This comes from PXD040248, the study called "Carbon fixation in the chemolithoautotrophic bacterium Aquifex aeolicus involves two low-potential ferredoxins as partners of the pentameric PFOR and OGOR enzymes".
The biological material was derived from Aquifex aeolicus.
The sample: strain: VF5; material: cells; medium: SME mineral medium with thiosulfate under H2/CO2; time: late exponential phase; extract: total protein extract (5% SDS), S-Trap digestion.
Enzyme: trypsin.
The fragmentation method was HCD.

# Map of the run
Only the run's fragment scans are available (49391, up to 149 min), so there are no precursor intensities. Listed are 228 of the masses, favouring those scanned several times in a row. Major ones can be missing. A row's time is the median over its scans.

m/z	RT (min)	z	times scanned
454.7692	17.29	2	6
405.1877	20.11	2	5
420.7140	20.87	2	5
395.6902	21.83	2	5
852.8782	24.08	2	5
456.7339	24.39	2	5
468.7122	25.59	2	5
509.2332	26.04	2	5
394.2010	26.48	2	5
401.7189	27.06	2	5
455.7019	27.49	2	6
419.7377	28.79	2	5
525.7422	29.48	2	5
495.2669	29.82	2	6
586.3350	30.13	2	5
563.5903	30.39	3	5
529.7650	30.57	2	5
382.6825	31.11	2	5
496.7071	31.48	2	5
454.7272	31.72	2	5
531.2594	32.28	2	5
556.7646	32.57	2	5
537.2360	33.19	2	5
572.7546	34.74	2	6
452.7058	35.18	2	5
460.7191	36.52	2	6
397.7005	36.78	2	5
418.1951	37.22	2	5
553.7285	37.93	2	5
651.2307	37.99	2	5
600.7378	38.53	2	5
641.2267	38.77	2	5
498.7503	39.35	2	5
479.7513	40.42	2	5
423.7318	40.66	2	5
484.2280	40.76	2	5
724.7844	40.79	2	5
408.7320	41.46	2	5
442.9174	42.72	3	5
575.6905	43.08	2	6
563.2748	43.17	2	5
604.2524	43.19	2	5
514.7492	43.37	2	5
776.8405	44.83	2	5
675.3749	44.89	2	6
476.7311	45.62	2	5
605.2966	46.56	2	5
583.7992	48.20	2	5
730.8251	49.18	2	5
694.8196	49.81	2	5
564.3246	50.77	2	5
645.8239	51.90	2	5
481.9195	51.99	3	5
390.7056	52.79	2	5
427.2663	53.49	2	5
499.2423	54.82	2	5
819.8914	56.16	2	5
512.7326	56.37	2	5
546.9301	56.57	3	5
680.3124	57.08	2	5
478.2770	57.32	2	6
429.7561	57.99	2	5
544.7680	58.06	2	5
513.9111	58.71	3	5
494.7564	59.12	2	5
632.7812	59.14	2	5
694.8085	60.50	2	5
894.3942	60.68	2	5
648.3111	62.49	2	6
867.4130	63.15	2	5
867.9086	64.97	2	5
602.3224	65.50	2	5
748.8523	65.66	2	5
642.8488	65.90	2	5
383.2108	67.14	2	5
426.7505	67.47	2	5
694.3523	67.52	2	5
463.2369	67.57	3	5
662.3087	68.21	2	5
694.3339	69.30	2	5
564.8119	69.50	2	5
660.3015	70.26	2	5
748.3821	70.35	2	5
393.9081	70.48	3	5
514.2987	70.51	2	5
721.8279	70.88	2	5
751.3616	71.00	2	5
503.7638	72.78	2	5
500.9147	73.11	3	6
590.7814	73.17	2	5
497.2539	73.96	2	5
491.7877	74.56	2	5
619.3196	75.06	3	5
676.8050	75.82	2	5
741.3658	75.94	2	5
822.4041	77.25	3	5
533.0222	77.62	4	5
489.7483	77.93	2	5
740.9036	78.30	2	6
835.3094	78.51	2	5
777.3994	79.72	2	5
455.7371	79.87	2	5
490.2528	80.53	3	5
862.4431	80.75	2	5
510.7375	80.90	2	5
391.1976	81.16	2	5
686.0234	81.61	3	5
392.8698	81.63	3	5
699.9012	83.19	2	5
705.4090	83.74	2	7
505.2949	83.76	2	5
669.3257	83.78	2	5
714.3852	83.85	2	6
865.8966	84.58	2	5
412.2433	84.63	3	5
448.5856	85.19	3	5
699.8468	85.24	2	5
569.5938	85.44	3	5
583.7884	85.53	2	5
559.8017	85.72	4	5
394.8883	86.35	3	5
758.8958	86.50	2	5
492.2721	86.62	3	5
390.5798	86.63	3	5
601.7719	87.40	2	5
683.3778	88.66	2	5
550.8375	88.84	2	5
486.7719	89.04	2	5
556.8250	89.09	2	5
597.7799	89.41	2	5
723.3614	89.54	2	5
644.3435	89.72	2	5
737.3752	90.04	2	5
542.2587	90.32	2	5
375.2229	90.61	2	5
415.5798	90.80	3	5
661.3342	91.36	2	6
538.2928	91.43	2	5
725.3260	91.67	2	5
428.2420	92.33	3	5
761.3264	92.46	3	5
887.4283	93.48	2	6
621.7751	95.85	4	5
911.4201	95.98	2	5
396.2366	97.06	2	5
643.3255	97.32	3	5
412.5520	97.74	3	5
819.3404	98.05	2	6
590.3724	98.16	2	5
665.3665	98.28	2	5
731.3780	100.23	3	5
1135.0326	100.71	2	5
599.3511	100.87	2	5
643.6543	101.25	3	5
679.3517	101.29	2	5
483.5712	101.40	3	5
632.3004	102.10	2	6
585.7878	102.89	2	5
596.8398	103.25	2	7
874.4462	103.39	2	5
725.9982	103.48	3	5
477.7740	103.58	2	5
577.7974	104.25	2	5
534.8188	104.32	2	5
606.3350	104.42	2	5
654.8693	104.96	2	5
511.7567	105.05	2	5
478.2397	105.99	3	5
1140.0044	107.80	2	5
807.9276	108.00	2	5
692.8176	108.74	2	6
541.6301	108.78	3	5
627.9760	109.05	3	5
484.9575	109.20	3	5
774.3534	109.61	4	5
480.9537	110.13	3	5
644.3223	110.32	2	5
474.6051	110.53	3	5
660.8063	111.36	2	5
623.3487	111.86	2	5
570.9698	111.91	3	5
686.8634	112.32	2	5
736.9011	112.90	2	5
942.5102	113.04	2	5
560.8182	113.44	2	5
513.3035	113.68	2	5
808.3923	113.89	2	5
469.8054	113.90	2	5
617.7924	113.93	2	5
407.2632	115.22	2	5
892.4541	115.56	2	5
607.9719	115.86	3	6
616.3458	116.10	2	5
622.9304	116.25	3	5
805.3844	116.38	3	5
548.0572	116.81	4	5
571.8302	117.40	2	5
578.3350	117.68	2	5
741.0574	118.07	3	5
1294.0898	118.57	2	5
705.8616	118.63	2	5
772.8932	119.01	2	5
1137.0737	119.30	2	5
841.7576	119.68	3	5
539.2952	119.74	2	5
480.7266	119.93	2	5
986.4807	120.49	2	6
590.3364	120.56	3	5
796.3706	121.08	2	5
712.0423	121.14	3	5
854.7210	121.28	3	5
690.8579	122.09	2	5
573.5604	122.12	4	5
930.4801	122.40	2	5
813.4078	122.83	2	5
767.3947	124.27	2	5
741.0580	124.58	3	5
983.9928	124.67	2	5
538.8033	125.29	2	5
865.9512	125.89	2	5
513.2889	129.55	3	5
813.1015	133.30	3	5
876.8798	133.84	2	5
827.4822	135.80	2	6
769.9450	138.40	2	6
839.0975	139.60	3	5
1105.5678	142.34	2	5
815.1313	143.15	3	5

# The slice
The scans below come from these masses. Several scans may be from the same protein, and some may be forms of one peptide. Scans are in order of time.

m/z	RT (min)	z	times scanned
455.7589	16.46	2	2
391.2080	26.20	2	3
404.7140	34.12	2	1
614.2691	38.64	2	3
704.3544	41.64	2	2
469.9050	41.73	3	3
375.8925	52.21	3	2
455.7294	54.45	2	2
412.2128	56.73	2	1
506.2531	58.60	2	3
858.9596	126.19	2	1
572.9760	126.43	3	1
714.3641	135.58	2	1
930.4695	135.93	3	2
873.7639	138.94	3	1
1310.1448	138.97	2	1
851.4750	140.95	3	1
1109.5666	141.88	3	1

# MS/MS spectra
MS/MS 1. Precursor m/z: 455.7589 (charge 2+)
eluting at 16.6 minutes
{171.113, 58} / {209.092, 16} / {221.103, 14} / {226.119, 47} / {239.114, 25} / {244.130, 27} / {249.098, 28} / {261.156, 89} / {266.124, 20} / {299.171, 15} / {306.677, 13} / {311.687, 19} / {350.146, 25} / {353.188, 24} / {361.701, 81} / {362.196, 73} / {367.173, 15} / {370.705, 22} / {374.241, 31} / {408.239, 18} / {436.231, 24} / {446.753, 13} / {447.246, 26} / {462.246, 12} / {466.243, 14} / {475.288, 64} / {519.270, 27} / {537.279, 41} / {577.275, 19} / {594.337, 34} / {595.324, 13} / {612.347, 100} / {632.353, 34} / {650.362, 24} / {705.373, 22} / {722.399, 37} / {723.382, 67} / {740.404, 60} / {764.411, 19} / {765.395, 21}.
Peak labels:
b2 171.113
int HT-H2O 221.103
int HT 239.114
y2-NH3 244.130
y2 261.156
int QH 266.124
b3 299.171
y5++ 306.677
y6-H2O++ 361.701
y6-NH3++ 362.196
int QHT 367.173
y6++ 370.705
y3 374.241
b4 436.231
p-H2O++ 446.753
p-NH3++ 447.246
int HTIN 466.243
y4 475.288
b5-H2O 519.270
b5 537.279
y5-H2O 594.337
y5-NH3 595.324
y5 612.347
b6-H2O 632.353
b6 650.362
y6-H2O 722.399
y6-NH3 723.382
y6 740.404
b7 764.411
Best candidate: GIQHTINK
P(correct): 99%
Source protein: Glutamate-1-semialdehyde 2,1-aminomutase (hemL, O66998)

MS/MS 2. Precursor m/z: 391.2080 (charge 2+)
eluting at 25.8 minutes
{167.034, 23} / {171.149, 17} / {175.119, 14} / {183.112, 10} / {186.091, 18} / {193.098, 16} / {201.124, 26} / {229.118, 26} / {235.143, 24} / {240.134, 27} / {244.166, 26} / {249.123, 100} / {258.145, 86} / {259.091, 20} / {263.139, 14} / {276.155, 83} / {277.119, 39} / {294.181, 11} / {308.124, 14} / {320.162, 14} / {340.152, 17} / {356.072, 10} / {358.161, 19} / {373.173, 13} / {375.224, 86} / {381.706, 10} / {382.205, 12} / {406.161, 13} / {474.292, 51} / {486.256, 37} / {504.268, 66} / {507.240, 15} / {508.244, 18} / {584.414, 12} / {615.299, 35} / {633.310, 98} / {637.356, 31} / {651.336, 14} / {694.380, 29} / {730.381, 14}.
Peak labels:
y2-H2O 258.145
y2 276.155
b3 308.124
int GYV 320.162
y3 375.224
p-H2O++ 382.205
y4 474.292
y5 637.356
y6 694.380
Best candidate: SGYVVEK
P(correct): 99%
Source protein: Uncharacterized protein aq_243 (aq_243, O66606)

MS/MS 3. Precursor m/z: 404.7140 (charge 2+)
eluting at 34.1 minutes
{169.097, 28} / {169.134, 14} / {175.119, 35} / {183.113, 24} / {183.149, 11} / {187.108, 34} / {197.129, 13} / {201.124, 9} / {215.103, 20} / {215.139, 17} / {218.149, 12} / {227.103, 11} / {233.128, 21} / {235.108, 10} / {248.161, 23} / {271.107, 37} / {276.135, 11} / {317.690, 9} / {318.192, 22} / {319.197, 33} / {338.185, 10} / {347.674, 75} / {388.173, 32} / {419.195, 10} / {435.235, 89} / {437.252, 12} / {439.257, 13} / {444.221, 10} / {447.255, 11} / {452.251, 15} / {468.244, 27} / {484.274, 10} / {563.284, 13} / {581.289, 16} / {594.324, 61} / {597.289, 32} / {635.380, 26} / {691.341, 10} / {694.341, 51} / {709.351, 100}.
Peak labels:
a2 187.108
y2-NH3 201.124
b2 215.103
y2 218.149
y3 319.197
y4 447.255
y5 594.324
y6-H2O 691.341
y6 709.351
Best candidate: VDFQTAK
P(correct): 99%
Source protein: Glutamate-1-semialdehyde 2,1-aminomutase (hemL, O66998)

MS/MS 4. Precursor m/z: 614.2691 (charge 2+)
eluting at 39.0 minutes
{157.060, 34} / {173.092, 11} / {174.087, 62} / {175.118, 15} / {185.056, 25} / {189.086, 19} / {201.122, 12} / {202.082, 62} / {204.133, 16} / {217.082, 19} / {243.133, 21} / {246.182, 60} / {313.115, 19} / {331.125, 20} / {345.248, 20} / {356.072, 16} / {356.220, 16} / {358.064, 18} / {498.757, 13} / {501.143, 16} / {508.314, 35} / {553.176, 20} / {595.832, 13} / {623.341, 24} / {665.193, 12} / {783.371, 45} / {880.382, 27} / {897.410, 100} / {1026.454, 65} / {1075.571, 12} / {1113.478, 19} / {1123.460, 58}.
Peak labels:
a2 174.087
b2-NH3 185.056
int SE-CO 189.086
b2 202.082
int SE 217.082
y2 246.182
b3-H2O 313.115
b3 331.125
y3 345.248
y4 508.314
y5 623.341
y6 783.371
y7-NH3 880.382
y7 897.410
y8 1026.454
y9 1113.478
Best candidate: NSENC(+57.02)DYVVK
P(correct): 99%
Source protein: Uncharacterized protein aq_243 (aq_243, O66606)

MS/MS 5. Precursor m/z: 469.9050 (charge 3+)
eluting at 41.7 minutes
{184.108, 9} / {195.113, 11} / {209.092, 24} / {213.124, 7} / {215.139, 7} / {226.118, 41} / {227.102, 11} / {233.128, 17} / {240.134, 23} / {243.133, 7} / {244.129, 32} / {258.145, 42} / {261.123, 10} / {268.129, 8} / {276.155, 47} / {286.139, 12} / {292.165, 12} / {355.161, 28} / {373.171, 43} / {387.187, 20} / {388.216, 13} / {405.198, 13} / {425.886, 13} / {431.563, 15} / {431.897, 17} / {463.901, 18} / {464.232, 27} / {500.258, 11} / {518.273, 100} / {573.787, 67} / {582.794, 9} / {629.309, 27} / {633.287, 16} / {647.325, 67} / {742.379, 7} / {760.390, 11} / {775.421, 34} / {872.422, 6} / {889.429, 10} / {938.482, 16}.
Peak labels:
int EL-CO 215.139
b2-H2O 226.118
b2-NH3 227.102
int PY-CO 233.128
int EL 243.133
b2 244.129
y2-H2O 258.145
int PY 261.123
y2 276.155
int YK 292.165
b3-H2O 355.161
b3 373.171
y3-H2O 387.187
y6++ 388.216
y3 405.198
y10+++ 431.563
y10+++ isotope 431.897
p-H2O+++ 463.901
p-NH3+++ 464.232
y9-H2O++ 573.787
y9++ 582.794
y5-H2O 629.309
b5 633.287
y5 647.325
int PYKELE 760.390
y6 775.421
b7-H2O 872.422
y7 938.482
Best candidate: DKEPYKELEEK
P(correct): 99%
Source protein: Glutamate-1-semialdehyde 2,1-aminomutase (hemL, O66998)

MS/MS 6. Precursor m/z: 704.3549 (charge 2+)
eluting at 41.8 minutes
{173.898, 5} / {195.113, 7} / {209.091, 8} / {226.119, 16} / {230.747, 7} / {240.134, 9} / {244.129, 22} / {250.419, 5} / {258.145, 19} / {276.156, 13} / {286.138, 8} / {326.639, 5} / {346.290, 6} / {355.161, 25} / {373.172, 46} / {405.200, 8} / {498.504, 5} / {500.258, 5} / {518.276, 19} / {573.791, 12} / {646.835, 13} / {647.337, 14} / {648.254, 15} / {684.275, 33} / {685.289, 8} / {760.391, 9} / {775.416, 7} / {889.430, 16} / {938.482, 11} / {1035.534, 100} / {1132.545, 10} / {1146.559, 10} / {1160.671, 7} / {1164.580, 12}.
The same neutral mass as scan 5, at another charge and at about the same time. Recurring here: that scan's b2, b3, y2, y3, y5, y6 and y7.
Peak labels:
b2-H2O 226.119
b2 244.129
y2-H2O 258.145
y2 276.156
b3-H2O 355.161
b3 373.172
y3 405.200
y4 518.276
y9-H2O++ 573.791
y10++ 646.835
y5 647.337
int PYKELE 760.391
y6 775.416
y7 938.482
y8 1035.534
b9 1132.545
y9-H2O 1146.559
y9 1164.580
Best candidate: DKEPYKELEEK
P(correct): 99%
Source protein: Glutamate-1-semialdehyde 2,1-aminomutase (hemL, O66998)

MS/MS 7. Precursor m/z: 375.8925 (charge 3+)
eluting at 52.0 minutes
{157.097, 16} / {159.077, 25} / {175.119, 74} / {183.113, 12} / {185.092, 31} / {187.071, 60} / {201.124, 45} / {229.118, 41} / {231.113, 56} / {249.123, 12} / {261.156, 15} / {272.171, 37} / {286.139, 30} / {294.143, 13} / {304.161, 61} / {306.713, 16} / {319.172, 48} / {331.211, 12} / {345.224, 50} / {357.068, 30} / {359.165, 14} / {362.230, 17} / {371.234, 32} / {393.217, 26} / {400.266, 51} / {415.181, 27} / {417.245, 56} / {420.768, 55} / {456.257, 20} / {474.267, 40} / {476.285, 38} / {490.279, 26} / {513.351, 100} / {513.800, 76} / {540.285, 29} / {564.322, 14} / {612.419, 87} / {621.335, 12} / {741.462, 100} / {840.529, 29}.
Peak labels:
b2 157.097
int GE-CO 159.077
y1 175.119
int GE 187.071
int EV-CO 201.124
int EV 229.118
y2 272.171
b3 286.139
y5++ 306.713
y6-H2O++ 362.230
y6++ 371.234
y3 400.266
int GEVE 415.181
y7++ 420.768
y4 513.351
y9++ 513.800
y5 612.419
y6 741.462
y7 840.529
Best candidate: VGEVEVIKPR
P(correct): 99%
Source protein: Uncharacterized protein aq_243 (aq_243, O66606)

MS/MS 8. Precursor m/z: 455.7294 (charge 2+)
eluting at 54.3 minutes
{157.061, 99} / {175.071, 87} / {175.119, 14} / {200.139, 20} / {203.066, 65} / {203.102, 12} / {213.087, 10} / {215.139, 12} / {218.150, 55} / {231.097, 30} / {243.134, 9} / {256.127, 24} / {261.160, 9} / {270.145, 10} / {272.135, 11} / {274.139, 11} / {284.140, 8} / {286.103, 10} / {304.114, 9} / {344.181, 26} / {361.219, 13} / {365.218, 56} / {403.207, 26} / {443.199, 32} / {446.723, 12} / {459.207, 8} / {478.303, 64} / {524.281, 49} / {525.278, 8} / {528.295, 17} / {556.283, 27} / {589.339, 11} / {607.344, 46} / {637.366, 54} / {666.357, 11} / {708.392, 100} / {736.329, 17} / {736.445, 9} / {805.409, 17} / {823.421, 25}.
Peak labels:
a2 175.071
y2-H2O 200.139
b2 203.066
int TE-CO 203.102
int TE-H2O 213.087
int EL-CO 215.139
y2 218.150
int TE 231.097
int EL 243.134
int LF 261.160
b3-H2O 286.103
b3 304.114
int TEL 344.181
y3 365.218
y7-H2O++ 403.207
p-H2O++ 446.723
int DTEL 459.207
y4 478.303
y5-H2O 589.339
y5 607.344
y6 708.392
y7-H2O 805.409
y7 823.421
Best candidate: SDTELFAK
P(correct): 99%
Source protein: Glutamate-1-semialdehyde 2,1-aminomutase (hemL, O66998)

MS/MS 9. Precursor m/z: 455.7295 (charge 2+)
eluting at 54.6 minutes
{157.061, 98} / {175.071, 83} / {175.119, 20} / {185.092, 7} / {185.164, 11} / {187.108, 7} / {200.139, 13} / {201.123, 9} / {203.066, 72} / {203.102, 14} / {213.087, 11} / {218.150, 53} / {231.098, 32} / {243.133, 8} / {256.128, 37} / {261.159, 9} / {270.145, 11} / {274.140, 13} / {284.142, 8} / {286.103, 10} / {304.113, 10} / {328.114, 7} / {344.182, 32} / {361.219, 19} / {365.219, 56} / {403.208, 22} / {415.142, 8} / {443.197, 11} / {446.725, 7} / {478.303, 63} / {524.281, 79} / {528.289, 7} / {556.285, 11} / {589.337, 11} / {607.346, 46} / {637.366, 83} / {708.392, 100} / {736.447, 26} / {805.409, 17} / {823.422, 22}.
Same precursor as scan 8 and at about the same time. Shared peaks include scan 8's b2, b3, y2, y3, y4, y5, y6 and y7.
Peak labels:
a2 175.071
y2-H2O 200.139
y2-NH3 201.123
b2 203.066
int TE-CO 203.102
int TE-H2O 213.087
y2 218.150
int TE 231.098
int EL 243.133
int LF 261.159
b3-H2O 286.103
b3 304.113
int TEL 344.182
y3 365.219
y7-H2O++ 403.208
b4-H2O 415.142
p-H2O++ 446.725
y4 478.303
y5-H2O 589.337
y5 607.346
y6 708.392
y7-H2O 805.409
y7 823.422
Best candidate: SDTELFAK
P(correct): 99%
Source protein: Glutamate-1-semialdehyde 2,1-aminomutase (hemL, O66998)

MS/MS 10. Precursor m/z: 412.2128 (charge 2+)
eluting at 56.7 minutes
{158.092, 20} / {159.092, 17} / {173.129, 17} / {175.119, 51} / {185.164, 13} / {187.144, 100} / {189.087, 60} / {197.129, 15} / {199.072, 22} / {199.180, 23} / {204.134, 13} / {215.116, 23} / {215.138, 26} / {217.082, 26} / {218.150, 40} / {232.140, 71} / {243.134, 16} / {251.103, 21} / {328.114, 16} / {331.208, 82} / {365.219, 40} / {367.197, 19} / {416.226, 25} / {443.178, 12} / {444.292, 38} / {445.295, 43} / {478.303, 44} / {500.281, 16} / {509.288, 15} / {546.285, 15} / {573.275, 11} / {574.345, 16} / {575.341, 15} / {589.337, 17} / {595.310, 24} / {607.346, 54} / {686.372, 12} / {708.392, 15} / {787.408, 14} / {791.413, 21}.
Relative to scan 8, this peptide measures about 87.03 Da lighter. Recurring here: that scan's y2, y3, y4, y5 and y6. Moved by the same mass: scan 8's b3 to 217.082 (b2 here).
Peak labels:
a2 189.087
b2-H2O 199.072
b2 217.082
y2 218.150
b3-H2O 328.114
y3 365.219
y4 478.303
y5-H2O 589.337
y5 607.346
y6 708.392
Best candidate: DTELFAK
P(correct): 99%
Source protein: Glutamate-1-semialdehyde 2,1-aminomutase (hemL, O66998)

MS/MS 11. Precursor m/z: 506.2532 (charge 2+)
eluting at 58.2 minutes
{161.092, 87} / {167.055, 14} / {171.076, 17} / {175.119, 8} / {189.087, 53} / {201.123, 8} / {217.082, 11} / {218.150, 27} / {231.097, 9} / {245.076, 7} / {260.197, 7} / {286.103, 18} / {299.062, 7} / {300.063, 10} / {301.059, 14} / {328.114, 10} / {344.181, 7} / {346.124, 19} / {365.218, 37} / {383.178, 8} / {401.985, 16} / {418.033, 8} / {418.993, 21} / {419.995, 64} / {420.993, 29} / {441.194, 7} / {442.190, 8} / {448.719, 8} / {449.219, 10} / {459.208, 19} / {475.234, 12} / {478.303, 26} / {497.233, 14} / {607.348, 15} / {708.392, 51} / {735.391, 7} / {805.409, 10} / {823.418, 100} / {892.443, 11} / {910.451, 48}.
Relative to scan 9, this peptide measures about 101.05 Da heavier. Recurring here: that scan's y2, y3, y4, y5, y6 and y7.
Peak labels:
a2 161.092
b2-H2O 171.076
b2 189.087
y2-NH3 201.123
int DT 217.082
y2 218.150
int TE 231.097
b3-H2O 286.103
int DTE-H2O 328.114
int TEL 344.181
int DTE 346.124
y3 365.218
int DTEL 459.208
y4 478.303
y5 607.348
y6 708.392
y7-H2O 805.409
y7 823.418
y8-H2O 892.443
y8 910.451
Best candidate: TSDTELFAK
P(correct): 99%
Source protein: Glutamate-1-semialdehyde 2,1-aminomutase (hemL, O66998)

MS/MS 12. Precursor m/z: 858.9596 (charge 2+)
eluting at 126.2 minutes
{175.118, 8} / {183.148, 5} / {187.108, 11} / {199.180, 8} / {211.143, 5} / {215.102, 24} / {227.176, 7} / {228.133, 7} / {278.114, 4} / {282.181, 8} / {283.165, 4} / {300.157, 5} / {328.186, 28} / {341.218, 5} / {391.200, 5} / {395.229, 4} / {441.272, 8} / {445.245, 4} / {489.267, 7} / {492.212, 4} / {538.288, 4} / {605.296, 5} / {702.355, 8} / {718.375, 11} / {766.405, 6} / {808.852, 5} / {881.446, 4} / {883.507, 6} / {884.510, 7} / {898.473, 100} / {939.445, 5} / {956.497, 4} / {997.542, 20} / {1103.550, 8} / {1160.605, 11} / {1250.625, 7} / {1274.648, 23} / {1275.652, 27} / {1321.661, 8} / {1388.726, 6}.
Peak labels:
b8++ 445.245
y14++ 766.405
y9-NH3 939.445
y9 956.497
y10 1103.550
y11 1250.625
y12 1321.661
Best candidate: GKPLAFFQYSGVGFAK
P(correct): 90%
Source protein: Uncharacterized protein aq_243 (aq_243, O66606)

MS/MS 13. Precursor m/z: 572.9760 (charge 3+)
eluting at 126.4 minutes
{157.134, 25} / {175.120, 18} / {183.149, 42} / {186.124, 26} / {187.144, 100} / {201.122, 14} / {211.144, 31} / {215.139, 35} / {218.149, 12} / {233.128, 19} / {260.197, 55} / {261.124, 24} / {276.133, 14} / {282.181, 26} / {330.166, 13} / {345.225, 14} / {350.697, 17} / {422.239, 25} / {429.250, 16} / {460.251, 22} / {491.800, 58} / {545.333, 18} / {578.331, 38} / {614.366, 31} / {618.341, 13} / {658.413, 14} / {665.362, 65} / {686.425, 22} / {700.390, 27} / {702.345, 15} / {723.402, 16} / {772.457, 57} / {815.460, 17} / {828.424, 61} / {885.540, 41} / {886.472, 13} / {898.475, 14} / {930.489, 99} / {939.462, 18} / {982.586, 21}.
Peak labels:
b2 186.124
y2-NH3 201.122
y2 218.149
int GFA 276.133
int PLA 282.181
y4 422.239
int PLAF 429.250
y6 578.331
b6 614.366
y7 665.362
y8 828.424
y9-NH3 939.462
Best candidate: GKPLAFFQYSGVGFAK
P(correct): 90%
Source protein: Uncharacterized protein aq_243 (aq_243, O66606)

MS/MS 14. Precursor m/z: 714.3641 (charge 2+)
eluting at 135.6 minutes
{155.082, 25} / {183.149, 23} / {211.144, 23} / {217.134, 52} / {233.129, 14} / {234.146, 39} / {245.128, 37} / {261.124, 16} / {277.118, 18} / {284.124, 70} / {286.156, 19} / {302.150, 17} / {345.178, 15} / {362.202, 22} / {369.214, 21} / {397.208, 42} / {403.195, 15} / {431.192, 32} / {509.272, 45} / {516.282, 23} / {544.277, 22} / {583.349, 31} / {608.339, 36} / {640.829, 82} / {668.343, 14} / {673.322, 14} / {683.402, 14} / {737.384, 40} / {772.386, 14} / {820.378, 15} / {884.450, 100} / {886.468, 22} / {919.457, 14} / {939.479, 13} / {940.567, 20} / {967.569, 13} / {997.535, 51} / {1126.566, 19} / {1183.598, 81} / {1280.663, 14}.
Peak labels:
int PG 155.082
a2 217.134
y2 234.146
b2 245.128
int FE 277.118
int PGE 284.124
b3 302.150
y3-NH3 345.178
y3 362.202
int PGEI 397.208
a4 403.195
b4 431.192
y4 509.272
a5 516.282
b5 544.277
y5 608.339
y11++ 640.829
int PGEIFE 673.322
y6 737.384
y7 884.450
b8 919.457
y8 997.535
y9 1126.566
y10 1183.598
y11 1280.663
Best candidate: FPGEIFEVFQSK
P(correct): 99%
Source protein: Uncharacterized protein aq_243 (aq_243, O66606)

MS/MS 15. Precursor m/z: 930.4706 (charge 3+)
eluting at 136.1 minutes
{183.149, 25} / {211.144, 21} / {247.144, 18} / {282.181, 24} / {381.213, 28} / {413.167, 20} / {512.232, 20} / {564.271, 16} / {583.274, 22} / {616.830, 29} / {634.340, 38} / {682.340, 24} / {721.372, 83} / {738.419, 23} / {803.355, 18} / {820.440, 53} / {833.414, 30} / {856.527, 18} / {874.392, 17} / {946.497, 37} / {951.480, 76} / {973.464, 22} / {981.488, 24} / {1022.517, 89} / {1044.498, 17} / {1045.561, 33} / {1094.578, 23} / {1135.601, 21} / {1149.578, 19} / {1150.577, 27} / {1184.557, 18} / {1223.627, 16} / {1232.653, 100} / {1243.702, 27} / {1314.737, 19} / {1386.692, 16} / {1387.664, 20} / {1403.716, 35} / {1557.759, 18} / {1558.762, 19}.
Peak labels:
int PL-CO 183.149
int PL 211.144
int PLA 282.181
int PEGE 413.167
int PEGEV 512.232
b6 583.274
y12++ 616.830
y6 634.340
b7 682.340
y7 721.372
y8 820.440
y9 951.480
b9 973.464
y10 1022.517
b10 1044.498
y11 1135.601
b12-H2O 1184.557
y12 1232.653
b14 1386.692
y14 1403.716
b16 1557.759
b16 isotope 1558.762
Best candidate: VAPEGEVYQAGTLAGNPLAMVSGSETLK
P(correct): 90%
Source protein: Glutamate-1-semialdehyde 2,1-aminomutase (hemL, O66998)

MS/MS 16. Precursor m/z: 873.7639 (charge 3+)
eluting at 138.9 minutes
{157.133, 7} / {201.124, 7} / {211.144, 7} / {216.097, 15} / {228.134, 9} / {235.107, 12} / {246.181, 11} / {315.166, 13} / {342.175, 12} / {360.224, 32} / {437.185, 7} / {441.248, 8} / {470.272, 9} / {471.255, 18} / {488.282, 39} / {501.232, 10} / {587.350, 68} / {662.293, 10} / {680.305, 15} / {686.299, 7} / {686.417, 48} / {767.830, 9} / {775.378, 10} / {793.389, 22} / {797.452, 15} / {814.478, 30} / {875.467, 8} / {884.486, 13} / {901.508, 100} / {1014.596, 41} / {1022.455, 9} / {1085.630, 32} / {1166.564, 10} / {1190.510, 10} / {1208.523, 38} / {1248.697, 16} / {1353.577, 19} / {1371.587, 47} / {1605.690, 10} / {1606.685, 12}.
Peak labels:
int LS 201.124
int SQ 216.097
int QV 228.134
int YA 235.107
y2 246.181
int SQV 315.166
int VQN 342.175
y3 360.224
int C(+57.02)YI 437.185
int VVQN 441.248
y4-H2O 470.272
y4-NH3 471.255
y4 488.282
y5 587.350
b6-H2O 662.293
b6 680.305
y6 686.417
b7-H2O 775.378
b7 793.389
y7-NH3 797.452
y7 814.478
y8-NH3 884.486
y8 901.508
y9 1014.596
b10 1022.455
y10 1085.630
b12-H2O 1190.510
b12 1208.523
y11 1248.697
b13-H2O 1353.577
b13 1371.587
b15 1605.690
b15 isotope 1606.685
Best candidate: IGSVC(+57.02)YIGGDEGYYALSQVVQNVK
P(correct): 99%
Source protein: Uncharacterized protein aq_243 (aq_243, O66606)

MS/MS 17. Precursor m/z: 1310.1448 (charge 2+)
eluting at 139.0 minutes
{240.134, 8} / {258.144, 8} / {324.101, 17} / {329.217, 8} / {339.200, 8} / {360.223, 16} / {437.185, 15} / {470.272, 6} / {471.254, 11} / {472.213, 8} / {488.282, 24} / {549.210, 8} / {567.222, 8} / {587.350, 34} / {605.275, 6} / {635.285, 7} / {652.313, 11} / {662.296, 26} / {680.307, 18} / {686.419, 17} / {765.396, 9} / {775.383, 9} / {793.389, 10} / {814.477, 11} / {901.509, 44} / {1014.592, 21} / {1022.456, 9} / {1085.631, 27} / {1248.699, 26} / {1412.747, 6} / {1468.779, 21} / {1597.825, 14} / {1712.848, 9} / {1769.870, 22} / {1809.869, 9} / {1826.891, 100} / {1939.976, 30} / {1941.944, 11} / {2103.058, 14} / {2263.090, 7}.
The same neutral mass as scan 16, in a different charge state and at about the same time. The peaks in common include that scan's y4, y5, y6, y7, y8, y9, y10 and y11.
Peak labels:
b3-H2O 240.134
b3 258.144
int C(+57.02)Y 324.101
b4-H2O 339.200
y3 360.223
int C(+57.02)YI 437.185
y4-H2O 470.272
y4-NH3 471.254
y4 488.282
y5 587.350
a6 652.313
b6-H2O 662.296
b6 680.307
y6 686.419
a7 765.396
b7-H2O 775.383
b7 793.389
y7 814.477
y8 901.509
y9 1014.592
b10 1022.456
y10 1085.631
y11 1248.699
y13 1468.779
y14 1597.825
y15 1712.848
y16 1769.870
y17-NH3 1809.869
y17 1826.891
y18 1939.976
Best candidate: IGSVC(+57.02)YIGGDEGYYALSQVVQNVK
P(correct): 99%
Source protein: Uncharacterized protein aq_243 (aq_243, O66606)

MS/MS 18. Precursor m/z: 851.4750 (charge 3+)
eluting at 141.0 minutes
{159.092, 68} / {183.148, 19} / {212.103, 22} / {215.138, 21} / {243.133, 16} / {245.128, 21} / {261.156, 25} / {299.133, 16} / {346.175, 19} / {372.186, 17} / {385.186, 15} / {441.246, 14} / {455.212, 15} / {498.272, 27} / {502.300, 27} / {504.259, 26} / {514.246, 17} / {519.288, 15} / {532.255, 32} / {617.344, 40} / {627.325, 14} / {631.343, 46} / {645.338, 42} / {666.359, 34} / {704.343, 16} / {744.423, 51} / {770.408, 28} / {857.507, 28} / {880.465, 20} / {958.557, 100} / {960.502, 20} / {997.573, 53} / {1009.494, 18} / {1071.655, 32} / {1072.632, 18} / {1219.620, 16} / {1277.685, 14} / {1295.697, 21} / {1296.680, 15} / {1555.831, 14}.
Peak labels:
W immonium 159.092
int PN 212.103
int IT 215.138
int IE 243.133
int PF 245.128
y2 261.156
int PNS 299.133
y3-NH3 372.186
b8-NH3++ 441.246
y4 502.300
y5 631.343
y6 744.423
y7 857.507
y8 958.557
b9 997.573
b12-H2O 1277.685
b12 1295.697
y13 1555.831
Best candidate: KVPPFVETVPNSWITLIELQNK
P(correct): 90%
Source protein: Uncharacterized protein aq_2020 (aq_2020, O67818)

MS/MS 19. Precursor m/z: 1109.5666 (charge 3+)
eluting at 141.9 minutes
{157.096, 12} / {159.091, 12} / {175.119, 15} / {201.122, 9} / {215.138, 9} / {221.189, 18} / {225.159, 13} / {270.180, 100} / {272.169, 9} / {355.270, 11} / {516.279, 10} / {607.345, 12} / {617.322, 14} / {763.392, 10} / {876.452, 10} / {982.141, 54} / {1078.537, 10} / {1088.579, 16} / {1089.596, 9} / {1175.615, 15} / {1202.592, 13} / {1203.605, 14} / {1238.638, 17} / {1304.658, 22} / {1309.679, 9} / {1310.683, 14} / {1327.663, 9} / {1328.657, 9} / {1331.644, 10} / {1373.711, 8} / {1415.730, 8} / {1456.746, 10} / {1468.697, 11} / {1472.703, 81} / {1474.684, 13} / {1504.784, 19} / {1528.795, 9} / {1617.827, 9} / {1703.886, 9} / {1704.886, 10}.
Peak labels:
b2 157.096
W immonium 159.091
y1 175.119
b3 270.180
y5 617.322
y10 1202.592
y10 isotope 1203.605
y11 1331.644
y12 1468.697
y25++ 1472.703
Best candidate: GVLIPPSQFEAWFLTTAHEEEVIDEALER
P(correct): 90%
Source protein: Glutamate-1-semialdehyde 2,1-aminomutase (hemL, O66998)

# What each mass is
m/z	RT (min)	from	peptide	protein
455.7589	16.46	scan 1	GIQHTINK	hemL
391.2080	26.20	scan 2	SGYVVEK	aq_243
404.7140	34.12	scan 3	VDFQTAK	hemL
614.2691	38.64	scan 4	NSENC(+57.02)DYVVK	aq_243
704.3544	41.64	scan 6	DKEPYKELEEK	hemL
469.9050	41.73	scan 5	DKEPYKELEEK	hemL
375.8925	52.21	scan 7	VGEVEVIKPR	aq_243
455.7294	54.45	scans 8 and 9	SDTELFAK	hemL
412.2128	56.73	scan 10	DTELFAK	hemL
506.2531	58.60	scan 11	TSDTELFAK	hemL
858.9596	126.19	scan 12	GKPLAFFQYSGVGFAK	aq_243
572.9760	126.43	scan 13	GKPLAFFQYSGVGFAK	aq_243
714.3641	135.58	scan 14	FPGEIFEVFQSK	aq_243
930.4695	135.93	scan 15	VAPEGEVYQAGTLAGNPLAMVSGSETLK	hemL
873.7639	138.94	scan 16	IGSVC(+57.02)YIGGDEGYYALSQVVQNVK	aq_243
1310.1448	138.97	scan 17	IGSVC(+57.02)YIGGDEGYYALSQVVQNVK	aq_243
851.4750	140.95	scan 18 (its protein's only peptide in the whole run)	KVPPFVETVPNSWITLIELQNK	aq_2020 (rests on one peptide)
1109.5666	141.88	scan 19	GVLIPPSQFEAWFLTTAHEEEVIDEALER	hemL

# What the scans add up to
- Scans 1, 3, 5, 6, 8, 9, 10, 11, 15 and 19: 8 peptides of Glutamate-1-semialdehyde 2,1-aminomutase (hemL, O66998). These scans cover residues 285-312, 316-326, 342-349, 364-379 and 388-416 of its 424 residues.
- Scans 2, 4, 7, 12, 13, 14, 16 and 17: 6 peptides of Uncharacterized protein aq_243 (aq_243, O66606). These scans cover residues 30-36, 51-62, 81-90, 114-137, 139-148 and 160-175 of its 495 residues.